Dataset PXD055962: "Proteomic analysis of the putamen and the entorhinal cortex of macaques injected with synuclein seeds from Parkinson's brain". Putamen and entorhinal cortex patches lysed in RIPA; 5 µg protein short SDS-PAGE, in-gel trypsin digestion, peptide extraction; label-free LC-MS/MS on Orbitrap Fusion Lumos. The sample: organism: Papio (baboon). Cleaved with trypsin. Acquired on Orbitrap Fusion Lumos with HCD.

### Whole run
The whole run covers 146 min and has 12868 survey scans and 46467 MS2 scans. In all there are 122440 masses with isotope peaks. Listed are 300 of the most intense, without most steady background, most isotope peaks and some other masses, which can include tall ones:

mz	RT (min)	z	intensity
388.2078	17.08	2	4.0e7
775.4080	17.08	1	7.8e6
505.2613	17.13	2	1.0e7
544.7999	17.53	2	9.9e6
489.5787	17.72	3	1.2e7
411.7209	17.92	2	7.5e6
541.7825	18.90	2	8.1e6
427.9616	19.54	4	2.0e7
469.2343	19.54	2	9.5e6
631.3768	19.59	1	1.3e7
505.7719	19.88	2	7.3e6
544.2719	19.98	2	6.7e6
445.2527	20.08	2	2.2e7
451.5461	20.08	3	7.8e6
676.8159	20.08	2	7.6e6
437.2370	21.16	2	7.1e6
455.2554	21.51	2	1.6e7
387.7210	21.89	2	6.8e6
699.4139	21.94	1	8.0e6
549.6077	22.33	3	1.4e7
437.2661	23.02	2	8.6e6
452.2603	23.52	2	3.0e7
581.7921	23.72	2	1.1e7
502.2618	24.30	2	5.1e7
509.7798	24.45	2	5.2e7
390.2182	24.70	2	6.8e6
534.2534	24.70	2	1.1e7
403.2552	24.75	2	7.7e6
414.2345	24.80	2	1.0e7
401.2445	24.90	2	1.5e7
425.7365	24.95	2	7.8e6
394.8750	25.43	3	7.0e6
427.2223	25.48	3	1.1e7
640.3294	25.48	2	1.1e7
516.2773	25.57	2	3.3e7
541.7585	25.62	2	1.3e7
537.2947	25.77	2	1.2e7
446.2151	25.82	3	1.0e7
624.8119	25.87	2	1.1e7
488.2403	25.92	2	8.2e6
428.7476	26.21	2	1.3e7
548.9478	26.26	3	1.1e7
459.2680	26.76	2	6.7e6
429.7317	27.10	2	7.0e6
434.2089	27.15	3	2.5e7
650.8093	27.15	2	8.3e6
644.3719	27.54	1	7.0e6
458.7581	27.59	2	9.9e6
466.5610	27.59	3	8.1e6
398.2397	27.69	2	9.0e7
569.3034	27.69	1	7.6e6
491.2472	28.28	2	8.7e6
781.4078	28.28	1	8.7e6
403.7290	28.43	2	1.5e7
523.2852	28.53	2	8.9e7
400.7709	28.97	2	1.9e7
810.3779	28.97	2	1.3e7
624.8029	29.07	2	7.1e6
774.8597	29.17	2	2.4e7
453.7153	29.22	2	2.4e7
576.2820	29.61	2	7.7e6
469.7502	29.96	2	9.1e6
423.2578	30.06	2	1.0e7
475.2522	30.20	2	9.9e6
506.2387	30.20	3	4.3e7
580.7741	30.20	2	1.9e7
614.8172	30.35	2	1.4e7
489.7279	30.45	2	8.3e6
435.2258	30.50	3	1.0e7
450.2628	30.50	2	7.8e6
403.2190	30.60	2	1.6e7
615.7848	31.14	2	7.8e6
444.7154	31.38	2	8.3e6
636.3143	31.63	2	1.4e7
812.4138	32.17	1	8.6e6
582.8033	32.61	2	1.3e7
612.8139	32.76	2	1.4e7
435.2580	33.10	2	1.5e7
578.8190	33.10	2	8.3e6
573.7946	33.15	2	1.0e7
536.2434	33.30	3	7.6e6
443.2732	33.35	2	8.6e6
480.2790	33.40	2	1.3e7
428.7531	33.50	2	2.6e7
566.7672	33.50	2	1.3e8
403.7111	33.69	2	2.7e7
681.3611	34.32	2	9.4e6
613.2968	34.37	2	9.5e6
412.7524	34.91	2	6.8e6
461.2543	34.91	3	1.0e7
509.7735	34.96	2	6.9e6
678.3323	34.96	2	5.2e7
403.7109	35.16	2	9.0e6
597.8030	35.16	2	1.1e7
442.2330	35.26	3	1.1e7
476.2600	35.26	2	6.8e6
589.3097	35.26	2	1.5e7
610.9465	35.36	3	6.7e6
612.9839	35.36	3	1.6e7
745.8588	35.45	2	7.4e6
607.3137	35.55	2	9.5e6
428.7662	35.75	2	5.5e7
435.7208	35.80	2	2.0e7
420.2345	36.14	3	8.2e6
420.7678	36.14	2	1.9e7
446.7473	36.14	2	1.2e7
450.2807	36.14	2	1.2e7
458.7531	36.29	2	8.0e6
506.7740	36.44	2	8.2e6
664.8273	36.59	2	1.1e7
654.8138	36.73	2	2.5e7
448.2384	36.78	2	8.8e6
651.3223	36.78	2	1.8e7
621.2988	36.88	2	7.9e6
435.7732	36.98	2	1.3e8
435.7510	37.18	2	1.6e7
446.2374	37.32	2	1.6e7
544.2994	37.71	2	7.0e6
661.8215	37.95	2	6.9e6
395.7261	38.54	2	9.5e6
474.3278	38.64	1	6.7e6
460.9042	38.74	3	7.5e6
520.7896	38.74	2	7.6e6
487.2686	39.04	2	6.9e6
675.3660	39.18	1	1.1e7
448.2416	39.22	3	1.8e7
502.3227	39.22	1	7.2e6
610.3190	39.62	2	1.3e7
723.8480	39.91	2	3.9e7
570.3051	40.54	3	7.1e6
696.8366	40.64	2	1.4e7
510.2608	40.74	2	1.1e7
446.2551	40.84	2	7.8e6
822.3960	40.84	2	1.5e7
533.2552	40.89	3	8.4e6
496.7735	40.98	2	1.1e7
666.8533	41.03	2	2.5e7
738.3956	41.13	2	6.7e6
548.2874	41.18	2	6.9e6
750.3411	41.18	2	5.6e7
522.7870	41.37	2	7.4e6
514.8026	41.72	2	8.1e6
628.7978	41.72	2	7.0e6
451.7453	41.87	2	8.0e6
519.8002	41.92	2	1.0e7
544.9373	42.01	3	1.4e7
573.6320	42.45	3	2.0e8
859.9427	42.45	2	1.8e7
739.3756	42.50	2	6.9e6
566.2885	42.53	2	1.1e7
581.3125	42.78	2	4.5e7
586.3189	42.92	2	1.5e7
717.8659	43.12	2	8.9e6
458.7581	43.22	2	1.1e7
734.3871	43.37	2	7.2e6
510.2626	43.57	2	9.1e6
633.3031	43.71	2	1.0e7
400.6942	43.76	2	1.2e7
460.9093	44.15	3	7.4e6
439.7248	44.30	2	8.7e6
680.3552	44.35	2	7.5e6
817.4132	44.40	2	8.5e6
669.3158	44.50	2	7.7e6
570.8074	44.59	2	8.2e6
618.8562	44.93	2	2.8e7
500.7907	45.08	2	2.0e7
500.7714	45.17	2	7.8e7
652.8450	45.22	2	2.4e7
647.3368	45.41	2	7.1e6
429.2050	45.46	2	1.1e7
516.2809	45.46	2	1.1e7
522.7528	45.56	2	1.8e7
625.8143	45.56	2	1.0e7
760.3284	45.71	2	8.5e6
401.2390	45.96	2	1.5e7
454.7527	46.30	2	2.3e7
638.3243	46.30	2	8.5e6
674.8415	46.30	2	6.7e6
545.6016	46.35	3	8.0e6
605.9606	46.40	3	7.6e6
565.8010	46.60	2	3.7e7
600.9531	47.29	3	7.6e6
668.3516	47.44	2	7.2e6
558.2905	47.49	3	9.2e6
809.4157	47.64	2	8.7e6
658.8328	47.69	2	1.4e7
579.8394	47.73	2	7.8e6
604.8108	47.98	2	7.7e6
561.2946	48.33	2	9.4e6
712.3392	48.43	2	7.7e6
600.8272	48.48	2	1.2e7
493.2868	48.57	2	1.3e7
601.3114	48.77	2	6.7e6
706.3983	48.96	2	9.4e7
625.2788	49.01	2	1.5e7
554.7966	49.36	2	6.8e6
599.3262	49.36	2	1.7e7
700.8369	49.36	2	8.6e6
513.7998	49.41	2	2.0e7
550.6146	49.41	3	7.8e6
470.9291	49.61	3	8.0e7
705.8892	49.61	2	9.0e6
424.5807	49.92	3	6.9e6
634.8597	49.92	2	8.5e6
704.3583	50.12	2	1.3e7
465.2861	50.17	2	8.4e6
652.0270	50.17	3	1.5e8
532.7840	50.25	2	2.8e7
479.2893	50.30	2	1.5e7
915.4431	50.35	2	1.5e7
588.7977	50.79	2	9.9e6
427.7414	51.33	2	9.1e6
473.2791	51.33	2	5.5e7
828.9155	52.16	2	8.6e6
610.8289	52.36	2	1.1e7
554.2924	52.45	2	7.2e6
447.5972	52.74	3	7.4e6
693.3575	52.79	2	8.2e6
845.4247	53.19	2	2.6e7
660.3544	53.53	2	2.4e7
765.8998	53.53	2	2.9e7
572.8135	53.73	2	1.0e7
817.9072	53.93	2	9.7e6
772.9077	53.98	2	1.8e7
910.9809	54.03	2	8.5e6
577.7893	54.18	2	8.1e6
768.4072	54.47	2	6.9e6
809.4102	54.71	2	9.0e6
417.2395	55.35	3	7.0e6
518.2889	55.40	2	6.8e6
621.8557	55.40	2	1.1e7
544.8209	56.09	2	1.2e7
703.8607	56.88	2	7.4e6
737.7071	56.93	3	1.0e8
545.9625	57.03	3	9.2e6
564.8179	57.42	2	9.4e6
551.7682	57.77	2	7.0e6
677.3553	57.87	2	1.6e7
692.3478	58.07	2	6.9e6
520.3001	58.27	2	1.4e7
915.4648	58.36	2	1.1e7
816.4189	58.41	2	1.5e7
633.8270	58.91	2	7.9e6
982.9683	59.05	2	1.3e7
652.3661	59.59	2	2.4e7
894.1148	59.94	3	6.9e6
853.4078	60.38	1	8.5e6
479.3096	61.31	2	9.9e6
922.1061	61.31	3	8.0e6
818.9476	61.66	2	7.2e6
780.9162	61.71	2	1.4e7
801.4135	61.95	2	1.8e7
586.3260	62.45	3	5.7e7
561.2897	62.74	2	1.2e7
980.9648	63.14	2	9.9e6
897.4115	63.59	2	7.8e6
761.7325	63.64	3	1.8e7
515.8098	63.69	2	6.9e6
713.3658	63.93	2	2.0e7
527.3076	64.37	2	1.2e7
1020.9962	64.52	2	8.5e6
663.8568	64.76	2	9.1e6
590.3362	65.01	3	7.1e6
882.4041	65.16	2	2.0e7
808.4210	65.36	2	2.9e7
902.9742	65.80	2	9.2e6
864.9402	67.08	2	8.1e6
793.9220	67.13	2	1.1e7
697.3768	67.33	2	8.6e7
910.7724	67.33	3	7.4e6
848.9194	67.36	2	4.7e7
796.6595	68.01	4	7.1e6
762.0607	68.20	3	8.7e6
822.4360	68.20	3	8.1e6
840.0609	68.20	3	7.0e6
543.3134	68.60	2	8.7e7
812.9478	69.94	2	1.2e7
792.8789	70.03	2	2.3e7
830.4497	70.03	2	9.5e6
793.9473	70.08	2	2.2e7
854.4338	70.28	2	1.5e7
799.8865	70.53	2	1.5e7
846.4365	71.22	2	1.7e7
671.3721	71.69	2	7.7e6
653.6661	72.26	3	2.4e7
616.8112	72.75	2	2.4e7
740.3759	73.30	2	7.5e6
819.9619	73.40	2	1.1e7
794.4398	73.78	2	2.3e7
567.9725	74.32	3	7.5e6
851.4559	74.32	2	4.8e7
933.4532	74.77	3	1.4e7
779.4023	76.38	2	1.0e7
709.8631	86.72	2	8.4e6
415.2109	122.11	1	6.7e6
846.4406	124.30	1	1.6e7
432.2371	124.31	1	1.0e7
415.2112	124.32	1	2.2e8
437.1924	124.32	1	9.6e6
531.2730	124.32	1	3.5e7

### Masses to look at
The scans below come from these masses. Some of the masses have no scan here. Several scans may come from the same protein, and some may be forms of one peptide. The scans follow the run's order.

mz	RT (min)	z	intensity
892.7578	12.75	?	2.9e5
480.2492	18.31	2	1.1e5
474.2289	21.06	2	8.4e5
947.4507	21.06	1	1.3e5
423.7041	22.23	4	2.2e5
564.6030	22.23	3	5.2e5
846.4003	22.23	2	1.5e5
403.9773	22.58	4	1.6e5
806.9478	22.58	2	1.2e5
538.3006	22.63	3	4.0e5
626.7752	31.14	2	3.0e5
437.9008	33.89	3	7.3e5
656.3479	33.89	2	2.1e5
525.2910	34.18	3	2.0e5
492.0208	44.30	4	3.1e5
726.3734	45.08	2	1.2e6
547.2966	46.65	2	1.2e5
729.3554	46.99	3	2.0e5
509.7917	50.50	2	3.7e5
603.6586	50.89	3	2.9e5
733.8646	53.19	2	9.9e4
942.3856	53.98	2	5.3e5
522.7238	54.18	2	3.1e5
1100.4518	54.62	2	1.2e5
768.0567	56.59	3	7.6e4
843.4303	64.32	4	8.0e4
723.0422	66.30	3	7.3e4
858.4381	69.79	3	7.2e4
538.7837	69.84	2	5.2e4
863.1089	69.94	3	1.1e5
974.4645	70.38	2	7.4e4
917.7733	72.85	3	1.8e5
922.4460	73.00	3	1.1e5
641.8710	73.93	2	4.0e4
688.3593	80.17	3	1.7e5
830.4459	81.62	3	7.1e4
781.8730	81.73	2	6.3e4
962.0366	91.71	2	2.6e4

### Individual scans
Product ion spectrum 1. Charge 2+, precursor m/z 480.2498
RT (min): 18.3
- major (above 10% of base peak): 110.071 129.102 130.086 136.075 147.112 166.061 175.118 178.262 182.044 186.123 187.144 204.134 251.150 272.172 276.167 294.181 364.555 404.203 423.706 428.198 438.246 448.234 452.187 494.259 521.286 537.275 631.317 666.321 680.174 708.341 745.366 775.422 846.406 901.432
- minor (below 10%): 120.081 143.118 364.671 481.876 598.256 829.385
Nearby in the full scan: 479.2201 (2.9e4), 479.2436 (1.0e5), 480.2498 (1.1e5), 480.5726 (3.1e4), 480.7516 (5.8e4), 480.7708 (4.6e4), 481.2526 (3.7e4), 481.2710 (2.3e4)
Peptide matches:
1. LTNHAEFK (99%)
Protein: WD repeat domain 47 (WDR47, A0A2I3NEE6, Papio anubis)
Interpreted peaks:
- 110.071: immonium H
- 120.081: immonium F
- 129.102: y1-18
- 130.086: y1-17
- 147.112: y1
- 187.144: a2
- 276.167: y2-18
- 294.181: y2
- 364.671: y6-17^2
- 423.706: y7^2
- 448.234: b4-18
- 452.187: internal-NHAE
- 494.259: y4
- 537.275: b5
- 631.317: y5
- 666.321: b6
- 745.366: y6
- 829.385: y7-17
- 846.406: y7

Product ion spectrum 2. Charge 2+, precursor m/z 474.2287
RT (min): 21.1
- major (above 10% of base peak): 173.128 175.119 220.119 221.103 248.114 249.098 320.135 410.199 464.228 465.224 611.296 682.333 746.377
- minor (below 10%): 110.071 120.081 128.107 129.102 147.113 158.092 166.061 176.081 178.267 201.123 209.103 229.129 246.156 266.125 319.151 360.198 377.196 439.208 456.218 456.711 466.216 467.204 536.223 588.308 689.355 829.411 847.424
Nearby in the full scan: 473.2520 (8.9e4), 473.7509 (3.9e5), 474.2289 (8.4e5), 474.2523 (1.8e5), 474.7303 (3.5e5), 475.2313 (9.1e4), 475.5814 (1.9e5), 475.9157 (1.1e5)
Peptide matches:
1. QHAFSMAR (99%)
Protein: Synapsin-1 (SYN1, A0A096NAC9, Papio anubis)
Interpreted peaks:
- 110.071: immonium H
- 120.081: immonium F
- 158.092: y1-17
- 175.119: y1
- 209.103: internal-HA
- 229.129: y2-17
- 246.156: y2
- 248.114: b2-18
- 249.098: b2-17
- 266.125: b2
- 319.151: b3-18
- 320.135: b3-17
- 377.196: y3
- 410.199: y7^2
- 464.228: y4
- 465.224: precursor-18^2
- 466.216: b4-18
- 467.204: b4-17
- 611.296: y5
- 682.333: y6
Likely also present: VTGTLDANR, charge 2, m/z 473.75; its peaks: b2 201.123, y3 360.198, y5 588.308, y6 689.355, y7 746.377, y8 847.424

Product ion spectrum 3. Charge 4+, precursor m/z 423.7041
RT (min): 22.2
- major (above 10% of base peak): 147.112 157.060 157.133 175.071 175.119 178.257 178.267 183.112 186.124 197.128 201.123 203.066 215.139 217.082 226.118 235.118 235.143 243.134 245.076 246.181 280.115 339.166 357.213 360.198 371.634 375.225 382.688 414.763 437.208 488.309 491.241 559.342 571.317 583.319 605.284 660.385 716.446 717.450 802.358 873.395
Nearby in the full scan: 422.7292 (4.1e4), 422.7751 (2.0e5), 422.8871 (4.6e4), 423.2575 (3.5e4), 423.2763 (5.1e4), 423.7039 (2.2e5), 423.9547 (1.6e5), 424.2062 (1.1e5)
Peptide matches:
1. SDEDKDKEGEALEVK (90%)
Protein: Mitochondrial import receptor subunit TOM70 (A0A096MTQ6, Papio anubis)
Interpreted peaks:
- 147.112: y1
- 175.071: a2
- 203.066: b2
- 246.181: y2
- 357.213: y3-18
- 375.225: y3
- 488.309: y4
- 559.342: y5

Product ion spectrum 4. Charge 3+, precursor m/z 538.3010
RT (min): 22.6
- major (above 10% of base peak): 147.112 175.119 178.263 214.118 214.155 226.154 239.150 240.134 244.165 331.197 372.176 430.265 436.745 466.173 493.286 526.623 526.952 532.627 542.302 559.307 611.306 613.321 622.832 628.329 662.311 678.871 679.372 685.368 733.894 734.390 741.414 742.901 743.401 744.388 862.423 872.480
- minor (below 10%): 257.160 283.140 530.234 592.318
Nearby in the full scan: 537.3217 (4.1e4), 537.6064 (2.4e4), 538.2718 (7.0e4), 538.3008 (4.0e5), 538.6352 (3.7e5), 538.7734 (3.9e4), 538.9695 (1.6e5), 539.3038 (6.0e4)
Peptide matches:
1. KQIEELKGQEVSPK (99%)
Protein: Ubiquitin carboxyl-terminal hydrolase (UCHL1, A0A096MWM7, Papio anubis)
Interpreted peaks:
- 147.112: y1
- 226.154: y2-18
- 239.150: b2-18
- 240.134: b2-17
- 244.165: y2
- 257.160: b2
- 331.197: y3
- 372.176: internal-IEE
- 430.265: y4
- 436.745: y8^2
- 493.286: y9^2
- 532.627: precursor-17^3
- 559.307: y5
- 592.318: b10^2
- 611.306: b5-17
- 613.321: y11-18^2
- 628.329: b5
- 678.871: y12^2
- 679.372: y12^2 13C
- 685.368: b12^2
- 733.894: b13^2
- 734.390: y13-17^2
- 741.414: b6
- 742.901: y13^2
- 743.401: y13^2 13C
- 744.388: y7
- 872.480: y8

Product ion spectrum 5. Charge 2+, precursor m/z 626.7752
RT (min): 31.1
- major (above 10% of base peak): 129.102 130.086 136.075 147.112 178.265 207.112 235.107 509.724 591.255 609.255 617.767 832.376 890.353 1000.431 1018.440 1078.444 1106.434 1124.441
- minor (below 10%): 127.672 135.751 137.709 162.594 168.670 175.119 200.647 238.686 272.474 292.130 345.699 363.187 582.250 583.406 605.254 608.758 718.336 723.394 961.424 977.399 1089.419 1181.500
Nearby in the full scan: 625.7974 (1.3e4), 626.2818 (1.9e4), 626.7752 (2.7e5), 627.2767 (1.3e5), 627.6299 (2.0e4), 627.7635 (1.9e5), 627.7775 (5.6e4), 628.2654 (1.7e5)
Peptide matches: unidentified

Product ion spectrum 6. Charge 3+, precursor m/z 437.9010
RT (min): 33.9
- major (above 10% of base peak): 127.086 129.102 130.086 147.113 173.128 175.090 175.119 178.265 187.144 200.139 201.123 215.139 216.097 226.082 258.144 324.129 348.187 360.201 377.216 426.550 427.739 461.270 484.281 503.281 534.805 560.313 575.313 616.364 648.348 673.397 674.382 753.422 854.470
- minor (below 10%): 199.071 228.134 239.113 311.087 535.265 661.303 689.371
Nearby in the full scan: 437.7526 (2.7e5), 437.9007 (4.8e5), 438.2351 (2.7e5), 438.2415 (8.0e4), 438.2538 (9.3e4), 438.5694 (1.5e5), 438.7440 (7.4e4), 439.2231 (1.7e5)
Peptide matches:
1. NETLTHLNLEK (99%)
Protein: Protein FAM162A (FAM162A, A0A8I5N7C8, Papio anubis)
Interpreted peaks:
- 129.102: y1-18
- 130.086: y1-17
- 147.113: y1
- 216.097: a2
- 226.082: b2-18
- 258.144: y2-18
- 377.216: y6^2
- 427.739: y7^2
- 484.281: y8^2
- 503.281: y4
- 534.805: y9^2
- 616.364: y5
- 753.422: y6
- 854.470: y7

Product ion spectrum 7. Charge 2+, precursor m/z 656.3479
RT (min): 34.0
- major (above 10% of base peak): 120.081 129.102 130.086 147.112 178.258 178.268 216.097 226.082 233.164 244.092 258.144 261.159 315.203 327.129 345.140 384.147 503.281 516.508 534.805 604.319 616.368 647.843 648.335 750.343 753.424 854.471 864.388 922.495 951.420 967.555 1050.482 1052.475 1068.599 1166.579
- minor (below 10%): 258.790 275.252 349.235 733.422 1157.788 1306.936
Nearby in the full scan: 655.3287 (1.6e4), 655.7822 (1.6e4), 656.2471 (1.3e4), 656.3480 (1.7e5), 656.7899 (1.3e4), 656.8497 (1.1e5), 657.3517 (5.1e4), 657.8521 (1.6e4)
The same neutral mass as scan 6, in a different charge state and at about the same time. Recurring here: that scan's y1, y4, y5, y6, y7 and y9^2.
Peptide matches:
1. NETLTHLNLEK (99%)
Protein: Protein FAM162A (FAM162A, A0A8I5N7C8, Papio anubis)
Interpreted peaks:
- 129.102: y1-18
- 130.086: y1-17
- 147.112: y1
- 216.097: a2
- 226.082: b2-18
- 244.092: b2
- 258.144: y2-18
- 327.129: b3-18
- 345.140: b3
- 503.281: y4
- 534.805: y9^2
- 616.368: y5
- 753.424: y6
- 854.471: y7
- 967.555: y8
- 1068.599: y9

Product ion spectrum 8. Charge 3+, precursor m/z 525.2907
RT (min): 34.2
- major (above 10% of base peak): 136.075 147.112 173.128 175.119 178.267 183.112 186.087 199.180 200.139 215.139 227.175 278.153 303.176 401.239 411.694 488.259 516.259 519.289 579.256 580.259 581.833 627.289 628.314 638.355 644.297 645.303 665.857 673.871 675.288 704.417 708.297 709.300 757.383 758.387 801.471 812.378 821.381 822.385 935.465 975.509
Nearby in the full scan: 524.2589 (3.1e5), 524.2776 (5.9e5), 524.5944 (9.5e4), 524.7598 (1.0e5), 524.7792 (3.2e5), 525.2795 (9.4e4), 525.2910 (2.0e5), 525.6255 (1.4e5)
Peptide matches:
1. QVANMTKPTTIIEK (90%)
Protein: Fatty acid binding protein 3 (FABP3, A0A096N101, Papio anubis)
Interpreted peaks:
- 147.112: y1
- 200.139: a2
- 401.239: y7^2
- 519.289: precursor-18^3
- 627.289: b6-18
- 638.355: y11^2
- 645.303: b6
- 673.871: y12^2
- 704.417: y6
- 801.471: y7

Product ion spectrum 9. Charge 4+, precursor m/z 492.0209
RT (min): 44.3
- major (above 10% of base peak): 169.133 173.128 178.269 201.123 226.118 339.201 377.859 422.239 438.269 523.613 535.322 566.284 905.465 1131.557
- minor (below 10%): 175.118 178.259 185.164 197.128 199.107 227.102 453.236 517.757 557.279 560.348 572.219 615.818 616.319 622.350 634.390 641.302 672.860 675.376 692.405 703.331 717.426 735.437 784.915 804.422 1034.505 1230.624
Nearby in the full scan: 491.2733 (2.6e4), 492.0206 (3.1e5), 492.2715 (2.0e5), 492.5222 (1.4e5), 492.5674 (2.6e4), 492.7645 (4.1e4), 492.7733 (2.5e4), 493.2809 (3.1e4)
Peptide matches:
1. SLPVPQLVPETEDEKKR (99%)
Protein: palmitoyl-CoA hydrolase (ACOT7, A0A2I3MM43, Papio anubis)
Interpreted peaks:
- 169.133: internal-PV-28
- 173.128: a2
- 175.118: y1
- 197.128: internal-PV
- 199.107: internal-PE-28
- 201.123: b2
- 226.118: internal-PQ
- 227.102: internal-PE
- 339.201: internal-PQL
- 377.859: y9^3
- 422.239: internal-PVPQ
- 438.269: internal-VPQL
- 453.236: y7^2
- 517.757: y8^2
- 523.613: y13^3
- 535.322: internal-PVPQL
- 557.279: y9-18^2
- 560.348: y4
- 566.284: y9^2
- 572.219: internal-PETED
- 615.818: y10^2
- 616.319: y10^2 13C
- 622.350: b6
- 634.390: internal-PVPQLV
- 675.376: y5
- 717.426: b7-18
- 735.437: b7
- 784.915: y13^2
- 804.422: y6
- 905.465: y7
- 1034.505: y8
- 1131.557: y9
- 1230.624: y10

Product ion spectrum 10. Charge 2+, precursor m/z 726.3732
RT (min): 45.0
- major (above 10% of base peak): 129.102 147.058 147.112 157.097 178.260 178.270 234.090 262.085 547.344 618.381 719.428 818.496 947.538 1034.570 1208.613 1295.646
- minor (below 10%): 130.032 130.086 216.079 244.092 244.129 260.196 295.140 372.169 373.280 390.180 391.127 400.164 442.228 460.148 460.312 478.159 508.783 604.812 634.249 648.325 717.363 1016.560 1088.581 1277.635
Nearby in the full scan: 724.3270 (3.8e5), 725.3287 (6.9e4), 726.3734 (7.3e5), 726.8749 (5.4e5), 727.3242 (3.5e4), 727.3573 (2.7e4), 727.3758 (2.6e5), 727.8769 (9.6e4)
Peptide matches:
1. GVSC[Propionamide]SEVTASSLIK (90%)
Protein: Adducin 2 (ADD2, A0A096N0H9, Papio anubis)
Interpreted peaks:
- 129.102: a2
- 130.086: y1-17
- 147.112: y1
- 157.097: b2
- 234.090: internal-SC[Propionamide]-28
- 244.129: b3
- 260.196: y2
- 262.085: internal-SC[Propionamide]
- 373.280: y3
- 391.127: internal-C[Propionamide]SE
- 400.164: b4-18
- 460.312: y4
- 478.159: internal-SC[Propionamide]SE
- 508.783: y10-18^2
- 547.344: y5
- 604.812: y11^2
- 618.381: y6
- 634.249: b6
- 648.325: y12^2
- 717.363: precursor-18^2
- 719.428: y7
- 818.496: y8
- 947.538: y9
- 1016.560: y10-18
- 1034.570: y10
- 1208.613: y11
- 1277.635: y12-18
- 1295.646: y12

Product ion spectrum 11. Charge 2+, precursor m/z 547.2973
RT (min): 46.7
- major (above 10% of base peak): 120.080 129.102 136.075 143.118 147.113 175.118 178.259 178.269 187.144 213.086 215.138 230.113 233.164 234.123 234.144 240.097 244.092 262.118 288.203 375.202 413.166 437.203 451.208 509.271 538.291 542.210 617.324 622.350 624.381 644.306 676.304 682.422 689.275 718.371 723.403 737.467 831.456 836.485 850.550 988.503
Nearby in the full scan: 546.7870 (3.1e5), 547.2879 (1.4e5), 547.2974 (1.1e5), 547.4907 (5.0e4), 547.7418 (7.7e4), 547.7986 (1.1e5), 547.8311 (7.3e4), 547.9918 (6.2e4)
Peptide matches:
1. QELTLFQSK (99%)
Protein: Talin 2 (A0A096NM98, Papio anubis)
Interpreted peaks:
- 120.080: immonium F
- 129.102: y1-18
- 147.113: y1
- 230.113: a2
- 234.144: y2
- 240.097: b2-18
- 509.271: y4
- 538.291: precursor-18^2
- 622.350: y5
- 723.403: y6
- 836.485: y7
Likely also present: NFITAEELR, charge 2, m/z 546.79; its peaks: y1 175.118, b2 262.118, y2 288.203, b3 375.202, y5 617.324, y6 718.371, y7 831.456

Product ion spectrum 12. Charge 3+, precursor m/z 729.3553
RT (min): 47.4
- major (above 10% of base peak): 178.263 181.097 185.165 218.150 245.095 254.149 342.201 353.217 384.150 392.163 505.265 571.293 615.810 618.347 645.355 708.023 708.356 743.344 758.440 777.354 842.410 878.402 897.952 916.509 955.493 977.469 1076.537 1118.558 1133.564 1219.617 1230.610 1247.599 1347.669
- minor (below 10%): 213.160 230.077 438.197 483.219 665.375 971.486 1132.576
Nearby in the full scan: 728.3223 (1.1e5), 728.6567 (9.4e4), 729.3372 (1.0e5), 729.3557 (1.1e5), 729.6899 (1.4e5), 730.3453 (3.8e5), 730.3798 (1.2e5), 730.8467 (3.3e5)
Peptide matches:
1. M[Oxidation]PFPVNHGASSEGTLLQDAAK (90%)
Protein: Ubiquitin carboxyl-terminal hydrolase (UCHL1, A0A096MWM7, Papio anubis)
Interpreted peaks:
- 181.097: b2-64
- 218.150: y2
- 245.095: b2
- 392.163: b3
- 645.355: y6
- 708.023: precursor-64^3
- 708.356: precursor-64^3 13C
- 758.440: y7
- 878.402: b8-18
- 897.952: y18^2
- 916.509: y9
- 971.486: y19^2
- 1132.576: y11
- 1219.617: y12
- 1347.669: y14

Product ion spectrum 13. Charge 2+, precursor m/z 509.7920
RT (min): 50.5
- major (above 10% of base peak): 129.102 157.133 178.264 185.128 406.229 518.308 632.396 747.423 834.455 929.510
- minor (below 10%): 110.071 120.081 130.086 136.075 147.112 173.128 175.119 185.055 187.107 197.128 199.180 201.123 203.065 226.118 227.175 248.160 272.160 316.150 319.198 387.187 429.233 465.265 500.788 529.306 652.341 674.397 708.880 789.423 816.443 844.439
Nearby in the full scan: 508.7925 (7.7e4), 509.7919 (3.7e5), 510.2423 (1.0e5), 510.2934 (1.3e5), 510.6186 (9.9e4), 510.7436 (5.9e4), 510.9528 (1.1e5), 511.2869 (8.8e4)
Peptide matches:
1. ALSDLISATK (99%)
Protein: Talin 2 (A0A096NM98, Papio anubis)
Interpreted peaks:
- 129.102: y1-18
- 130.086: y1-17
- 147.112: y1
- 157.133: a2
- 173.128: internal-LS-28
- 185.055: internal-SD-18
- 185.128: b2
- 199.180: internal-LI-28
- 201.123: internal-LS
- 203.065: internal-SD
- 227.175: internal-LI
- 248.160: y2
- 272.160: b3
- 316.150: internal-LSD
- 319.198: y3
- 387.187: b4
- 406.229: y4
- 429.233: internal-LSDL
- 465.265: y9-18^2
- 500.788: precursor-18^2
- 632.396: y6
- 747.423: y7
- 816.443: y8-18
- 834.455: y8

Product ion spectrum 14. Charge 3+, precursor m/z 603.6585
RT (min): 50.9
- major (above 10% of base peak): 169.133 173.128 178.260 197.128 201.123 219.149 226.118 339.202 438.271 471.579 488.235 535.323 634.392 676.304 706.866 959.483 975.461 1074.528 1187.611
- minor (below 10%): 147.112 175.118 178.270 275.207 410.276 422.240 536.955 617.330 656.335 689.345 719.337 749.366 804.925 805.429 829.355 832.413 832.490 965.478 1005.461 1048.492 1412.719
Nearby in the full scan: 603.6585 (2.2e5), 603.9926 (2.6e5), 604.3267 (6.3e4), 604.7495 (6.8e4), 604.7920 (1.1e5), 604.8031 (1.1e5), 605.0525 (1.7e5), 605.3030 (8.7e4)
Against scan 9, the neutral mass is about 156.10 Da lighter. Recurring here: scan 9's b2. Shifted by that mass, divided by the ion's charge: scan 9's y7 to 749.366 (y6 here), y9 to 975.461 (y8 here), y9^2 to 488.235 (y8^2 here), y10 to 1074.528 (y9 here), y13^2 to 706.866 (y12^2 here).
Peptide matches:
1. SLPVPQLVPETEDEKK (99%)
Protein: palmitoyl-CoA hydrolase (ACOT7, A0A2I3MM43, Papio anubis)
Interpreted peaks:
- 147.112: y1
- 169.133: internal-PV-28
- 173.128: a2
- 197.128: internal-PV
- 201.123: b2
- 226.118: internal-PQ
- 275.207: y2
- 339.202: internal-PQL
- 422.240: internal-PVPQ
- 438.271: internal-VPQL
- 488.235: y8^2
- 535.323: internal-PVPQL
- 536.955: y14^3
- 634.392: internal-PVPQLV
- 706.866: y12^2
- 749.366: y6
- 804.925: y14^2
- 805.429: y14^2 13C
- 975.461: y8
- 1074.528: y9
- 1187.611: y10
- 1412.719: y12

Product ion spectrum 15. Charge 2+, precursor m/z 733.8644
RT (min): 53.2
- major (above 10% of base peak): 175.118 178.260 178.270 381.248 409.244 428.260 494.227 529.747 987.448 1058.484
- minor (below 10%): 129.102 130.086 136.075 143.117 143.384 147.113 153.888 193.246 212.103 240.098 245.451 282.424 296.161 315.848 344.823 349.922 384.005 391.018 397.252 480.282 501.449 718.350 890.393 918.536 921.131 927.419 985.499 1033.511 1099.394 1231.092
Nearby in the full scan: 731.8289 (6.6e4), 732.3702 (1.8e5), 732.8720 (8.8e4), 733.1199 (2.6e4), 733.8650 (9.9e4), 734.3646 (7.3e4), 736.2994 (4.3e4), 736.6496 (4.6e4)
Peptide matches:
1. [Gln->pyro-Glu]-QALIAPGDAESQQR (90%)
Protein: Talin 2 (A0A096NM98, Papio anubis)
Interpreted peaks:
- 175.118: y1
- 296.161: b3
- 381.248: a4
- 409.244: b4
- 480.282: b5
- 494.227: y9^2
- 529.747: y10^2
- 718.350: y6
- 890.393: y8
- 987.448: y9
- 1058.484: y10

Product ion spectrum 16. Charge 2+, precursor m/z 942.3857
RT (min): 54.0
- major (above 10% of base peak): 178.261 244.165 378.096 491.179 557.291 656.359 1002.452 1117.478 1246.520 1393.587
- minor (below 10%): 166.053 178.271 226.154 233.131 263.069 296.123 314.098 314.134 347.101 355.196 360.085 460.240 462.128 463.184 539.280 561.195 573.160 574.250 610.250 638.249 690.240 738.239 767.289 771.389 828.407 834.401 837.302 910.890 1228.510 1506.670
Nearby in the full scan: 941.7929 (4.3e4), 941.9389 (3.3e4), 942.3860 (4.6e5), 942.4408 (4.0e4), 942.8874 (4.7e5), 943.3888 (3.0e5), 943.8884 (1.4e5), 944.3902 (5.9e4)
Peptide matches:
1. DDM[Oxidation]IFEDC[Propionamide]GDVPSEPK (90%)
Protein: Sodium/potassium-transporting ATPase subunit beta (ATP1B1, A0A096MRZ6, Papio anubis)
Interpreted peaks:
- 226.154: y2-18
- 244.165: y2
- 263.069: internal-DM[Oxidation]
- 296.123: internal-PSE-18
- 314.098: b3-64
- 314.134: internal-PSE
- 347.101: internal-DC[Propionamide]G
- 355.196: y3-18
- 360.085: b3-18
- 378.096: b3
- 460.240: y4
- 462.128: internal-DC[Propionamide]GD
- 463.184: a4
- 491.179: b4
- 539.280: y5-18
- 557.291: y5
- 574.250: b5-64
- 610.250: a5
- 638.249: b5
- 656.359: y6
- 767.289: b6
- 771.389: y7
- 828.407: y8
- 1002.452: y9
- 1117.478: y10
- 1228.510: y11-18
- 1246.520: y11
- 1393.587: y12
- 1506.670: y13

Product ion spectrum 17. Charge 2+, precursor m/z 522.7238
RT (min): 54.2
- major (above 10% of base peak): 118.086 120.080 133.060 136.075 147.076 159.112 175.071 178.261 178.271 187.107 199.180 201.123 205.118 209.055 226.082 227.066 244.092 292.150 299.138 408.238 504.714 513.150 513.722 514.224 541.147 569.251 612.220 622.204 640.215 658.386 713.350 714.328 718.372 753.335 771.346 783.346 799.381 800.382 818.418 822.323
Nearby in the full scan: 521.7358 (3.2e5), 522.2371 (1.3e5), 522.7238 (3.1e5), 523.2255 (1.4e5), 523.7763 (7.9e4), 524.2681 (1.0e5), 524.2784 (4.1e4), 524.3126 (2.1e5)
Peptide matches:
1. QSDPHSMDK (35%)
2. QDSPHSMDK (25%)
The order of two neighbouring residues is in doubt.
Protein: a variant or close relative of Anion exchange protein (SLC4A10, A0A2I3MM53, Papio anubis), if the peptide is right
Interpreted peaks, taking the likeliest candidate:
- 513.722: precursor-18^2
- 714.328: y6

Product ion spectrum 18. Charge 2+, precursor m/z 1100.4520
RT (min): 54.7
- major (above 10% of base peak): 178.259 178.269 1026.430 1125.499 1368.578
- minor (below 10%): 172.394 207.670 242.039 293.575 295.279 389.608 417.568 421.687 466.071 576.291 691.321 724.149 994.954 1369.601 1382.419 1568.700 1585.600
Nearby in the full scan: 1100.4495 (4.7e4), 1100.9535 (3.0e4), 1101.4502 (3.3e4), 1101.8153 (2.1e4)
Peptide matches:
1. EDEEESLNEVGYDDIGGC[Carbamidomethyl]R[Methyl] (20%)
2. EDEEESLNEVGYDD[Methyl]IGGC[Carbamidomethyl]R (20%)
The fragments leave the site open.
Protein: Transitional endoplasmic reticulum ATPase (VCP, A0A096P194, Papio anubis), if the peptide is right
Interpreted peaks, taking the likeliest candidate:
- 576.291: y5
- 691.321: y6
- 1026.430: y9
- 1125.499: y10
- 1368.578: y12
- 1568.700: y14

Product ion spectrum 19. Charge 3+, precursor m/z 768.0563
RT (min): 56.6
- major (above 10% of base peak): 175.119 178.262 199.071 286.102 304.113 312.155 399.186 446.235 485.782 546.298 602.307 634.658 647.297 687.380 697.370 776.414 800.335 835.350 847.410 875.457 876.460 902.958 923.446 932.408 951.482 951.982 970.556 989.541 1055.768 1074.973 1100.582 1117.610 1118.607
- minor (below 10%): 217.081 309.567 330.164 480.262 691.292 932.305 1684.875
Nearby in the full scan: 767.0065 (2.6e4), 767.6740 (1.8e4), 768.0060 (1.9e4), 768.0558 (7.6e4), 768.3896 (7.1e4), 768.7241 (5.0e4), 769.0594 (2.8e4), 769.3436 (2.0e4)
Peptide matches:
1. DTLAPPQAN[Deamidated]GGPPDPGFLRPQR (85%)
Protein: SET binding factor 1 (SBF1, A0A2I3MBX1, Papio anubis)
Interpreted peaks:
- 175.119: y1
- 199.071: b2-18
- 217.081: b2
- 312.155: b3-18
- 330.164: b3
- 485.782: y8^2
- 697.370: y13^2
- 902.958: y17^2
- 951.482: y18^2
- 951.982: y18^2 13C
- 970.556: y8

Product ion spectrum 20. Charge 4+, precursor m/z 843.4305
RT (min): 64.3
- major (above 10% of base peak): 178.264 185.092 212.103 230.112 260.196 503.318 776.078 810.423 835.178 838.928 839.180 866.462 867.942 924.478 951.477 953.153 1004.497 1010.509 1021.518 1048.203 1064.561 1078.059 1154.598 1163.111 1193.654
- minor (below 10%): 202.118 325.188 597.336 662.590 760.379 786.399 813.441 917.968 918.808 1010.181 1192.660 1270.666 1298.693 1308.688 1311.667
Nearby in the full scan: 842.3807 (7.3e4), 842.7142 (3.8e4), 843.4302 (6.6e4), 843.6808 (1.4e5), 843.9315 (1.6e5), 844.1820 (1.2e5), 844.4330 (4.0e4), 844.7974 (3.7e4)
Peptide matches: unidentified

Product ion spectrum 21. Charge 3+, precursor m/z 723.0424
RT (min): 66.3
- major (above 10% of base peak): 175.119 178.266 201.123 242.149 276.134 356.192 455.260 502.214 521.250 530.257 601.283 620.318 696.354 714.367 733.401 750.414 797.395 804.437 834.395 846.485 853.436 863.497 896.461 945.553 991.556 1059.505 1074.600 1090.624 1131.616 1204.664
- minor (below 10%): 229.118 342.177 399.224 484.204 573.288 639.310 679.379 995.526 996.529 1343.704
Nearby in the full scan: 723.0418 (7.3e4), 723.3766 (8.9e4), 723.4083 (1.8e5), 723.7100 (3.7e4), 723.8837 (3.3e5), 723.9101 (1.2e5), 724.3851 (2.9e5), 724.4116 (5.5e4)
Peptide matches:
1. DFHGLVQVVIPQDESAASVR (90%)
Protein: Aspartate--tRNA ligase, mitochondrial (DARS2, A0A096N1C4, Papio anubis)
Interpreted peaks:
- 175.119: y1
- 521.250: y10-18^2
- 530.257: y10^2
- 797.395: b7
- 834.395: y8
- 896.461: b8
- 995.526: b9
- 996.529: b9 13C
- 1059.505: y10
Likely also present: LQNVQIALDYLR, charge 2, m/z 723.41; its peaks: b2 242.149, b3 356.192, b4 455.260, y5 679.379, y6 750.414, y7 863.497, y8 991.556, y9 1090.624, y10 1204.664

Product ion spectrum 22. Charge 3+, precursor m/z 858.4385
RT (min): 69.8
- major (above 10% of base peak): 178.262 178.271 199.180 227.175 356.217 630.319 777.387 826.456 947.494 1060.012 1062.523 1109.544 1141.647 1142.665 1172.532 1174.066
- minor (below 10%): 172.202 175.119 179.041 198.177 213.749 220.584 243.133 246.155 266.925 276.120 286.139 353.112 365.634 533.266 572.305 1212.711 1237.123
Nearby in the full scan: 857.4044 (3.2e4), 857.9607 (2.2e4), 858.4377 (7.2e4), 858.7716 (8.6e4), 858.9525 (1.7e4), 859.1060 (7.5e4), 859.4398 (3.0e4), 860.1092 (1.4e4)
Peptide matches:
1. LLEVGSERPVSC[Carbamidomethyl]ALDGLFPASEAR (90%)
Protein: Intercellular adhesion molecule 5 (ICAM5, A0A0A0MUU6, Papio anubis)
Interpreted peaks:
- 175.119: y1
- 199.180: a2
- 227.175: b2
- 243.133: internal-LE
- 246.155: y2
- 286.139: internal-EVG
- 356.217: b3
- 533.266: y5
- 630.319: y6
- 777.387: y7
- 947.494: y9
- 1060.012: y20^2
- 1062.523: y10
- 1109.544: y21^2
- 1174.066: y22^2

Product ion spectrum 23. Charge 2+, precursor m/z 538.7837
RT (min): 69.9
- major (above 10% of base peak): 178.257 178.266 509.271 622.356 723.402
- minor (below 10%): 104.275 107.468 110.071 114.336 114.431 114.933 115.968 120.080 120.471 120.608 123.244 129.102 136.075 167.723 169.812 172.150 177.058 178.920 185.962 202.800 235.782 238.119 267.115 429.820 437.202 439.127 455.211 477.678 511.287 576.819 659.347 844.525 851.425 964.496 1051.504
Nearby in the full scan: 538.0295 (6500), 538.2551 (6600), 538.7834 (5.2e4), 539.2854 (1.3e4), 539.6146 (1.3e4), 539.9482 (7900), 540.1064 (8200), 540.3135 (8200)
Compared with scan 11, the neutral mass is about 17.03 Da lighter. Shared peaks include scan 11's y4, y5 and y6.
Peptide matches:
1. [Gln->pyro-Glu]-QELTLFQSK (90%)
Protein: Talin 2 (A0A096NM98, Papio anubis)
Interpreted peaks:
- 120.080: immonium F
- 129.102: y1-18
- 437.202: b4-18
- 455.211: b4
- 509.271: y4
- 622.356: y5
- 723.402: y6

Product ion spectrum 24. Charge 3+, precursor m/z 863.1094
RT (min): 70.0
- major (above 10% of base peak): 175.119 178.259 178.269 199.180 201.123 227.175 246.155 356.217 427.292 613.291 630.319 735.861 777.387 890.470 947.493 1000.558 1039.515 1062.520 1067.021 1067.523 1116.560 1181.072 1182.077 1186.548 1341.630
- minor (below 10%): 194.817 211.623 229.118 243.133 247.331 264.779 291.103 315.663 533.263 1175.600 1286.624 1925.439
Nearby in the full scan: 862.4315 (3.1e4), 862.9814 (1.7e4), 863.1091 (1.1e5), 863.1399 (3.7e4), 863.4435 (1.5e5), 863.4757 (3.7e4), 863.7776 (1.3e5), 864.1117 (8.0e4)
Peptide matches:
1. LLEVGSE[Methyl]RPVSC[Carbamidomethyl]ALDGLFPASEAR (45%)
2. LLEVGSER[Methyl]PVSC[Carbamidomethyl]ALDGLFPASEAR (35%)
The fragments leave the site open.
Protein: Intercellular adhesion molecule 5 (ICAM5, A0A0A0MUU6, Papio anubis)
Interpreted peaks, taking the likeliest candidate:
- 175.119: y1
- 199.180: a2
- 201.123: internal-EV-28
- 227.175: b2
- 229.118: internal-EV
- 243.133: internal-LE
- 246.155: y2
- 315.663: y6^2
- 356.217: b3
- 533.263: y5
- 613.291: y6-17
- 630.319: y6
- 777.387: y7
- 890.470: y8
- 947.493: y9
- 1062.520: y10
- 1067.021: y20^2
- 1067.523: y20^2 13C
- 1116.560: y21^2
- 1175.600: y11
- 1181.072: y22^2

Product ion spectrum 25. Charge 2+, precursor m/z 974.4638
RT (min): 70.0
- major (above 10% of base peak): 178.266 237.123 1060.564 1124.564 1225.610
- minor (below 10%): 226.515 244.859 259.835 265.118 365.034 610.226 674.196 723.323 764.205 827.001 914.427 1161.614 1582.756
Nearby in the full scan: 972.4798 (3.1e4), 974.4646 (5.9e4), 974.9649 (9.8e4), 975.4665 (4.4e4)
Peptide matches:
1. TYTDELTPIESAM[Oxidation]SVFK (90%)
Protein: NADH dehydrogenase [ubiquinone] iron-sulfur protein 3, mitochondrial (NDUFS3, A0A096MXZ0, Papio anubis)
Interpreted peaks:
- 237.123: a2
- 265.118: b2
- 610.226: b5
- 723.323: b6
- 914.427: y8
- 1060.564: y10-64
- 1124.564: y10
- 1161.614: y11-64
- 1225.610: y11
- 1582.756: y14

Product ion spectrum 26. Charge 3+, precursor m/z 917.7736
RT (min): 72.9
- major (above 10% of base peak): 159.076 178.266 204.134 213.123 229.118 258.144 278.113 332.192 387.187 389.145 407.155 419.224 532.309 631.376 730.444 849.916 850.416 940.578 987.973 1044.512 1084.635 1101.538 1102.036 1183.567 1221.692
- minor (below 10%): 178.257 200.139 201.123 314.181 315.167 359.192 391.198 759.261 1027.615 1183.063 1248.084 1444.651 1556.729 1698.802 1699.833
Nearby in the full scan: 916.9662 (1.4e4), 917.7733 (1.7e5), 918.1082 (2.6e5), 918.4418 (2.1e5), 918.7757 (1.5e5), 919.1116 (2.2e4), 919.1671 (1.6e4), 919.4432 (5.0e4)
Peptide matches:
1. SAVEYNIFEGMEC[Carbamidomethyl]HGSPLVVISQGK (99%)
Protein: Dihydropyrimidinase-related protein 1 (CRMP1, A0A2I3MUP5, Papio anubis)
Interpreted peaks:
- 159.076: b2
- 201.123: internal-IS
- 204.134: y2
- 229.118: internal-VE
- 258.144: b3
- 278.113: internal-YN
- 314.181: y3-18
- 315.167: y3-17
- 332.192: y3
- 359.192: a4
- 387.187: b4
- 389.145: internal-EYN-18
- 391.198: internal-YNI
- 407.155: internal-EYN
- 419.224: y4
- 532.309: y5
- 631.376: y6
- 730.444: y7
- 849.916: y16^2
- 850.416: y16^2 13C
- 940.578: y9
- 987.973: y18^2
- 1027.615: y10
- 1044.512: y19^2
- 1084.635: y11
- 1101.538: y20^2
- 1102.036: y20^2 13C
- 1183.063: y21^2
- 1183.567: y21^2 13C
- 1221.692: y12

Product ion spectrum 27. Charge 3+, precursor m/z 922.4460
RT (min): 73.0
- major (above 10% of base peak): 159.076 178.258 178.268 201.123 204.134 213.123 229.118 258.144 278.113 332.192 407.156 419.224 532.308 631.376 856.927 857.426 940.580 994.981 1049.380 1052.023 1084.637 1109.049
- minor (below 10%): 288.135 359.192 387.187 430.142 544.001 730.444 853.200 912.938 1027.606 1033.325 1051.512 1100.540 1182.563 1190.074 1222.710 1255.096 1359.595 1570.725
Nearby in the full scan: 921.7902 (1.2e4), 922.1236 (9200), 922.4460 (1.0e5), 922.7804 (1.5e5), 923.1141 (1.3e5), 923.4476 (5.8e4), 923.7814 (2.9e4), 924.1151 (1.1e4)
Compared with scan 26, the neutral mass is about 14.02 Da heavier. The peaks in common include that scan's y3, y4, y5, y6, y7, y9, y10 and y11. Moved by the same mass, divided by the ion's charge: that scan's y16^2 to 856.927, y18^2 to 994.981, y21^2 to 1190.074.
Peptide matches:
1. SAVEYNIFEGME[Methyl]C[Carbamidomethyl]HGSPLVVISQGK (75%)
2. SAVEYNIFE[Methyl]GMEC[Carbamidomethyl]HGSPLVVISQGK (5%)
The fragments leave the site open.
Protein: Dihydropyrimidinase-related protein 1 (CRMP1, A0A2I3MUP5, Papio anubis)
Interpreted peaks, taking the likeliest candidate:
- 159.076: b2
- 201.123: internal-IS
- 204.134: y2
- 229.118: internal-VE
- 258.144: b3
- 278.113: internal-YN
- 332.192: y3
- 359.192: a4
- 387.187: b4
- 407.156: internal-EYN
- 419.224: y4
- 532.308: y5
- 631.376: y6
- 730.444: y7
- 856.927: y16^2
- 912.938: y17-17^2
- 940.580: y9
- 994.981: y18^2
- 1027.606: y10
- 1084.637: y11
- 1190.074: y21^2

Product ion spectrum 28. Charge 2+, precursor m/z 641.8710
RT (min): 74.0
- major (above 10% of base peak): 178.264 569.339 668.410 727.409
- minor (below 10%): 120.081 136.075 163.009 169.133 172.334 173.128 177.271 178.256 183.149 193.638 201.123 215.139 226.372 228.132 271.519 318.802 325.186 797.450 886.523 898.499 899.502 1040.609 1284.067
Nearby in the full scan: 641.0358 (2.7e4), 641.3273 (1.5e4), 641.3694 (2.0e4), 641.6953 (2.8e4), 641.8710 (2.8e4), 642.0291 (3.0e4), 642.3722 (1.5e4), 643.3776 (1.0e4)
Peptide matches:
1. LTGLTEVPVPTR (90%)
Protein: a variant or close relative of Anion exchange protein (SLC4A10, A0A2I3MM53, Papio anubis)
Interpreted peaks:
- 215.139: b2
- 569.339: y5
- 668.410: y6
- 797.450: y7
- 898.499: y8
- 899.502: y8 13C

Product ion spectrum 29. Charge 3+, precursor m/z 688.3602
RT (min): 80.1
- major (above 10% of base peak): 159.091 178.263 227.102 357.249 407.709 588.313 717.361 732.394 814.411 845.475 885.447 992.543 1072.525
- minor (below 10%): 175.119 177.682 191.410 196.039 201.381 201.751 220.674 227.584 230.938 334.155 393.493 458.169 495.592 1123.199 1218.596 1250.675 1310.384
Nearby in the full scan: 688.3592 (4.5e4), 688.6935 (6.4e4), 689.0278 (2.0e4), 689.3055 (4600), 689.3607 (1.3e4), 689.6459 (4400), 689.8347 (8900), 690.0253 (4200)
Peptide matches:
1. KEDLVFIFWAPEC[Carbamidomethyl]APLK (99%)
Protein: Cofilin 1 (A0A096P5B3, Papio anubis)
Interpreted peaks:
- 159.091: immonium W
- 227.102: internal-PE
- 334.155: internal-FW
- 357.249: y3
- 407.709: y7^2
- 458.169: internal-APEC[Carbamidomethyl]
- 588.313: y5
- 717.361: y6
- 732.394: b6
- 814.411: y7
- 845.475: b7
- 885.447: y8
- 992.543: b8
- 1218.596: y10

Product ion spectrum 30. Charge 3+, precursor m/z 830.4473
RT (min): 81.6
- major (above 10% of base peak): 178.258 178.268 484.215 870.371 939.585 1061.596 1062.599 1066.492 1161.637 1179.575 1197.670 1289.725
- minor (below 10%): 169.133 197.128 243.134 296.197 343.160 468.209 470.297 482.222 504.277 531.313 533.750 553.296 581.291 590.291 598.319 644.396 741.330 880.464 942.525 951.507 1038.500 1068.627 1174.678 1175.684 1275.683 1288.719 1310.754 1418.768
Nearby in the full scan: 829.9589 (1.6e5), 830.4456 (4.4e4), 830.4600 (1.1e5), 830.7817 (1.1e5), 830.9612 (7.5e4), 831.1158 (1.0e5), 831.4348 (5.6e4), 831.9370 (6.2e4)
Peptide matches:
1. AWRDPDEPVLLEEPVVLALAEK (90%)
Protein: Aldo-keto reductase family 1 member A1 (AKR1A1, A0A096N138, Papio anubis)
Interpreted peaks:
- 296.197: internal-PVV
- 470.297: y9^2
- 484.215: b8^2
- 531.313: y5
- 533.750: b9^2
- 581.291: b10-18^2
- 590.291: b10^2
- 644.396: y6
- 741.330: b6
- 870.371: b7
- 939.585: y9
- 1038.500: a9
- 1066.492: b9
- 1068.627: y10
- 1179.575: b10
- 1197.670: y11
- 1310.754: y12
Likely also present: AAVENLPTFLVELSR, charge 2, m/z 829.96; its peaks: y4 504.277, b6 598.319, y9 1061.596, y10 1174.678, y11 1288.719

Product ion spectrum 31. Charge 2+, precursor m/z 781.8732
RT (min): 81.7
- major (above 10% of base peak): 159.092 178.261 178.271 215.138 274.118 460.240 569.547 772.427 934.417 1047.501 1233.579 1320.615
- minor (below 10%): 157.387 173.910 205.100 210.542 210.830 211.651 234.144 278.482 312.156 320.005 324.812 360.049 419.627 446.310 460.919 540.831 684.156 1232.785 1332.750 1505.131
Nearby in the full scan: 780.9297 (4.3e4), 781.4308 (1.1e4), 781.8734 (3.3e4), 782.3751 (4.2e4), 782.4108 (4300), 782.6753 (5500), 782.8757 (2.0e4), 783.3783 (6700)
Peptide matches:
1. ELSWLDDLMPESK (99%)
Protein: Anion exchange protein (SLC4A10, A0A2I3MM53, Papio anubis)
Interpreted peaks:
- 159.092: immonium W
- 215.138: a2
- 234.144: y2
- 312.156: b3-18
- 460.240: y4
- 934.417: y8
- 1047.501: y9
- 1233.579: y10
- 1320.615: y11

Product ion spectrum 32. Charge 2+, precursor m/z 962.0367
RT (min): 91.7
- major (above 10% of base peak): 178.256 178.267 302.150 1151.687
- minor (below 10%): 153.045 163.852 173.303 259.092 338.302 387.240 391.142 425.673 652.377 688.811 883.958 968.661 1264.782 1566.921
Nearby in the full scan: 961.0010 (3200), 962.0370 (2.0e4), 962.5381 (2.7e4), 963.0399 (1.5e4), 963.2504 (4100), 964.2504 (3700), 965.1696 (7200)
Peptide matches:
1. EEVPGFIPGLAILQIGNR (60%)
Protein: C-1-tetrahydrofolate synthase, cytoplasmic (A0A8I5NUH9, Papio anubis), if the peptide is right
Interpreted peaks:
- 259.092: b2
- 302.150: internal-PGF
- 1151.687: y11
- 1264.782: y12

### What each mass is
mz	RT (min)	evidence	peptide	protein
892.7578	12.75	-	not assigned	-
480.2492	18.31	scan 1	LTNHAEFK	WDR47
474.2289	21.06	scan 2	QHAFSMAR	SYN1
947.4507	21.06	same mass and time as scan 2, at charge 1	QHAFSMAR	SYN1
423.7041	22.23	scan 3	SDEDKDKEGEALEVK	Mitochondrial import receptor subunit TOM70 (A0A096MTQ6)
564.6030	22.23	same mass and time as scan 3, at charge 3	SDEDKDKEGEALEVK	Mitochondrial import receptor subunit TOM70 (A0A096MTQ6)
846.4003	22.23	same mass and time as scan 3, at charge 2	SDEDKDKEGEALEVK	Mitochondrial import receptor subunit TOM70 (A0A096MTQ6)
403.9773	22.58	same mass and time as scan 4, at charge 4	KQIEELKGQEVSPK	UCHL1
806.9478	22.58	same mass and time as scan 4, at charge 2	KQIEELKGQEVSPK	UCHL1
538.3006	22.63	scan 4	KQIEELKGQEVSPK	UCHL1
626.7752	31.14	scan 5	not assigned	-
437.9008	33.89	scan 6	NETLTHLNLEK	FAM162A
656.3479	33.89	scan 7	NETLTHLNLEK	FAM162A
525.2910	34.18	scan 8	QVANMTKPTTIIEK	FABP3
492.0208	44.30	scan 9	SLPVPQLVPETEDEKKR	ACOT7
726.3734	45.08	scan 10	GVSC[Propionamide]SEVTASSLIK	ADD2
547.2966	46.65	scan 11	QELTLFQSK	Talin 2 (A0A096NM98)
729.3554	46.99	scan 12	M[Oxidation]PFPVNHGASSEGTLLQDAAK	UCHL1
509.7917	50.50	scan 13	ALSDLISATK	Talin 2 (A0A096NM98)
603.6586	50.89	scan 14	SLPVPQLVPETEDEKK	ACOT7
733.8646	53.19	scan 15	[Gln->pyro-Glu]-QALIAPGDAESQQR	Talin 2 (A0A096NM98)
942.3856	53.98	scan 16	DDM[Oxidation]IFEDC[Propionamide]GDVPSEPK	ATP1B1
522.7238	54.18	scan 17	QSDPHSMDK (only a guess)	a variant or close relative of SLC4A10, if the peptide is right
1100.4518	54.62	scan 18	EDEEESLNEVGYDDIGGC[Carbamidomethyl]R[Methyl] (only a guess)	VCP, if the peptide is right
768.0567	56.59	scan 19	DTLAPPQAN[Deamidated]GGPPDPGFLRPQR	SBF1
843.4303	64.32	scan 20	not assigned	-
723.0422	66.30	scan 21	DFHGLVQVVIPQDESAASVR	DARS2
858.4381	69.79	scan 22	LLEVGSERPVSC[Carbamidomethyl]ALDGLFPASEAR	ICAM5
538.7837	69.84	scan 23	[Gln->pyro-Glu]-QELTLFQSK	Talin 2 (A0A096NM98)
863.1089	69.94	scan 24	LLEVGSE[Methyl]RPVSC[Carbamidomethyl]ALDGLFPASEAR (site uncertain)	ICAM5
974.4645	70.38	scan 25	TYTDELTPIESAM[Oxidation]SVFK	NDUFS3
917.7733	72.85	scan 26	SAVEYNIFEGMEC[Carbamidomethyl]HGSPLVVISQGK	CRMP1
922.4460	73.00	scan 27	SAVEYNIFEGME[Methyl]C[Carbamidomethyl]HGSPLVVISQGK (site uncertain)	CRMP1
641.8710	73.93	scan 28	LTGLTEVPVPTR	a variant or close relative of SLC4A10
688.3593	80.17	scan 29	KEDLVFIFWAPEC[Carbamidomethyl]APLK	Cofilin 1 (A0A096P5B3)
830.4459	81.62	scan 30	AWRDPDEPVLLEEPVVLALAEK	AKR1A1
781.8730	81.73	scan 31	ELSWLDDLMPESK	SLC4A10
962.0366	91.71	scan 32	EEVPGFIPGLAILQIGNR (uncertain)	C-1-tetrahydrofolate synthase, cytoplasmic (A0A8I5NUH9), if the peptide is right

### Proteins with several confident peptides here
- Scans 4 and 12: 2 peptides of Ubiquitin carboxyl-terminal hydrolase (UCHL1, A0A096MWM7, Papio anubis). These scans cover residues 185-198 and 299-319 of its 343 residues.
- Scans 9 and 14: 2 peptides of palmitoyl-CoA hydrolase (ACOT7, A0A2I3MM43, Papio anubis). These scans cover residues 341-357 of its 380 residues.
- Scans 11, 13, 15 and 23: 3 peptides of Talin 2 (A0A096NM98, Papio anubis). These scans cover residues 1173-1186, 2091-2100 and 2156-2164 of its 2542 residues.
- Scans 28 and 31: 2 peptides of Anion exchange protein (SLC4A10, A0A2I3MM53, Papio anubis) or of its close relatives. Scan 17 may belong here too.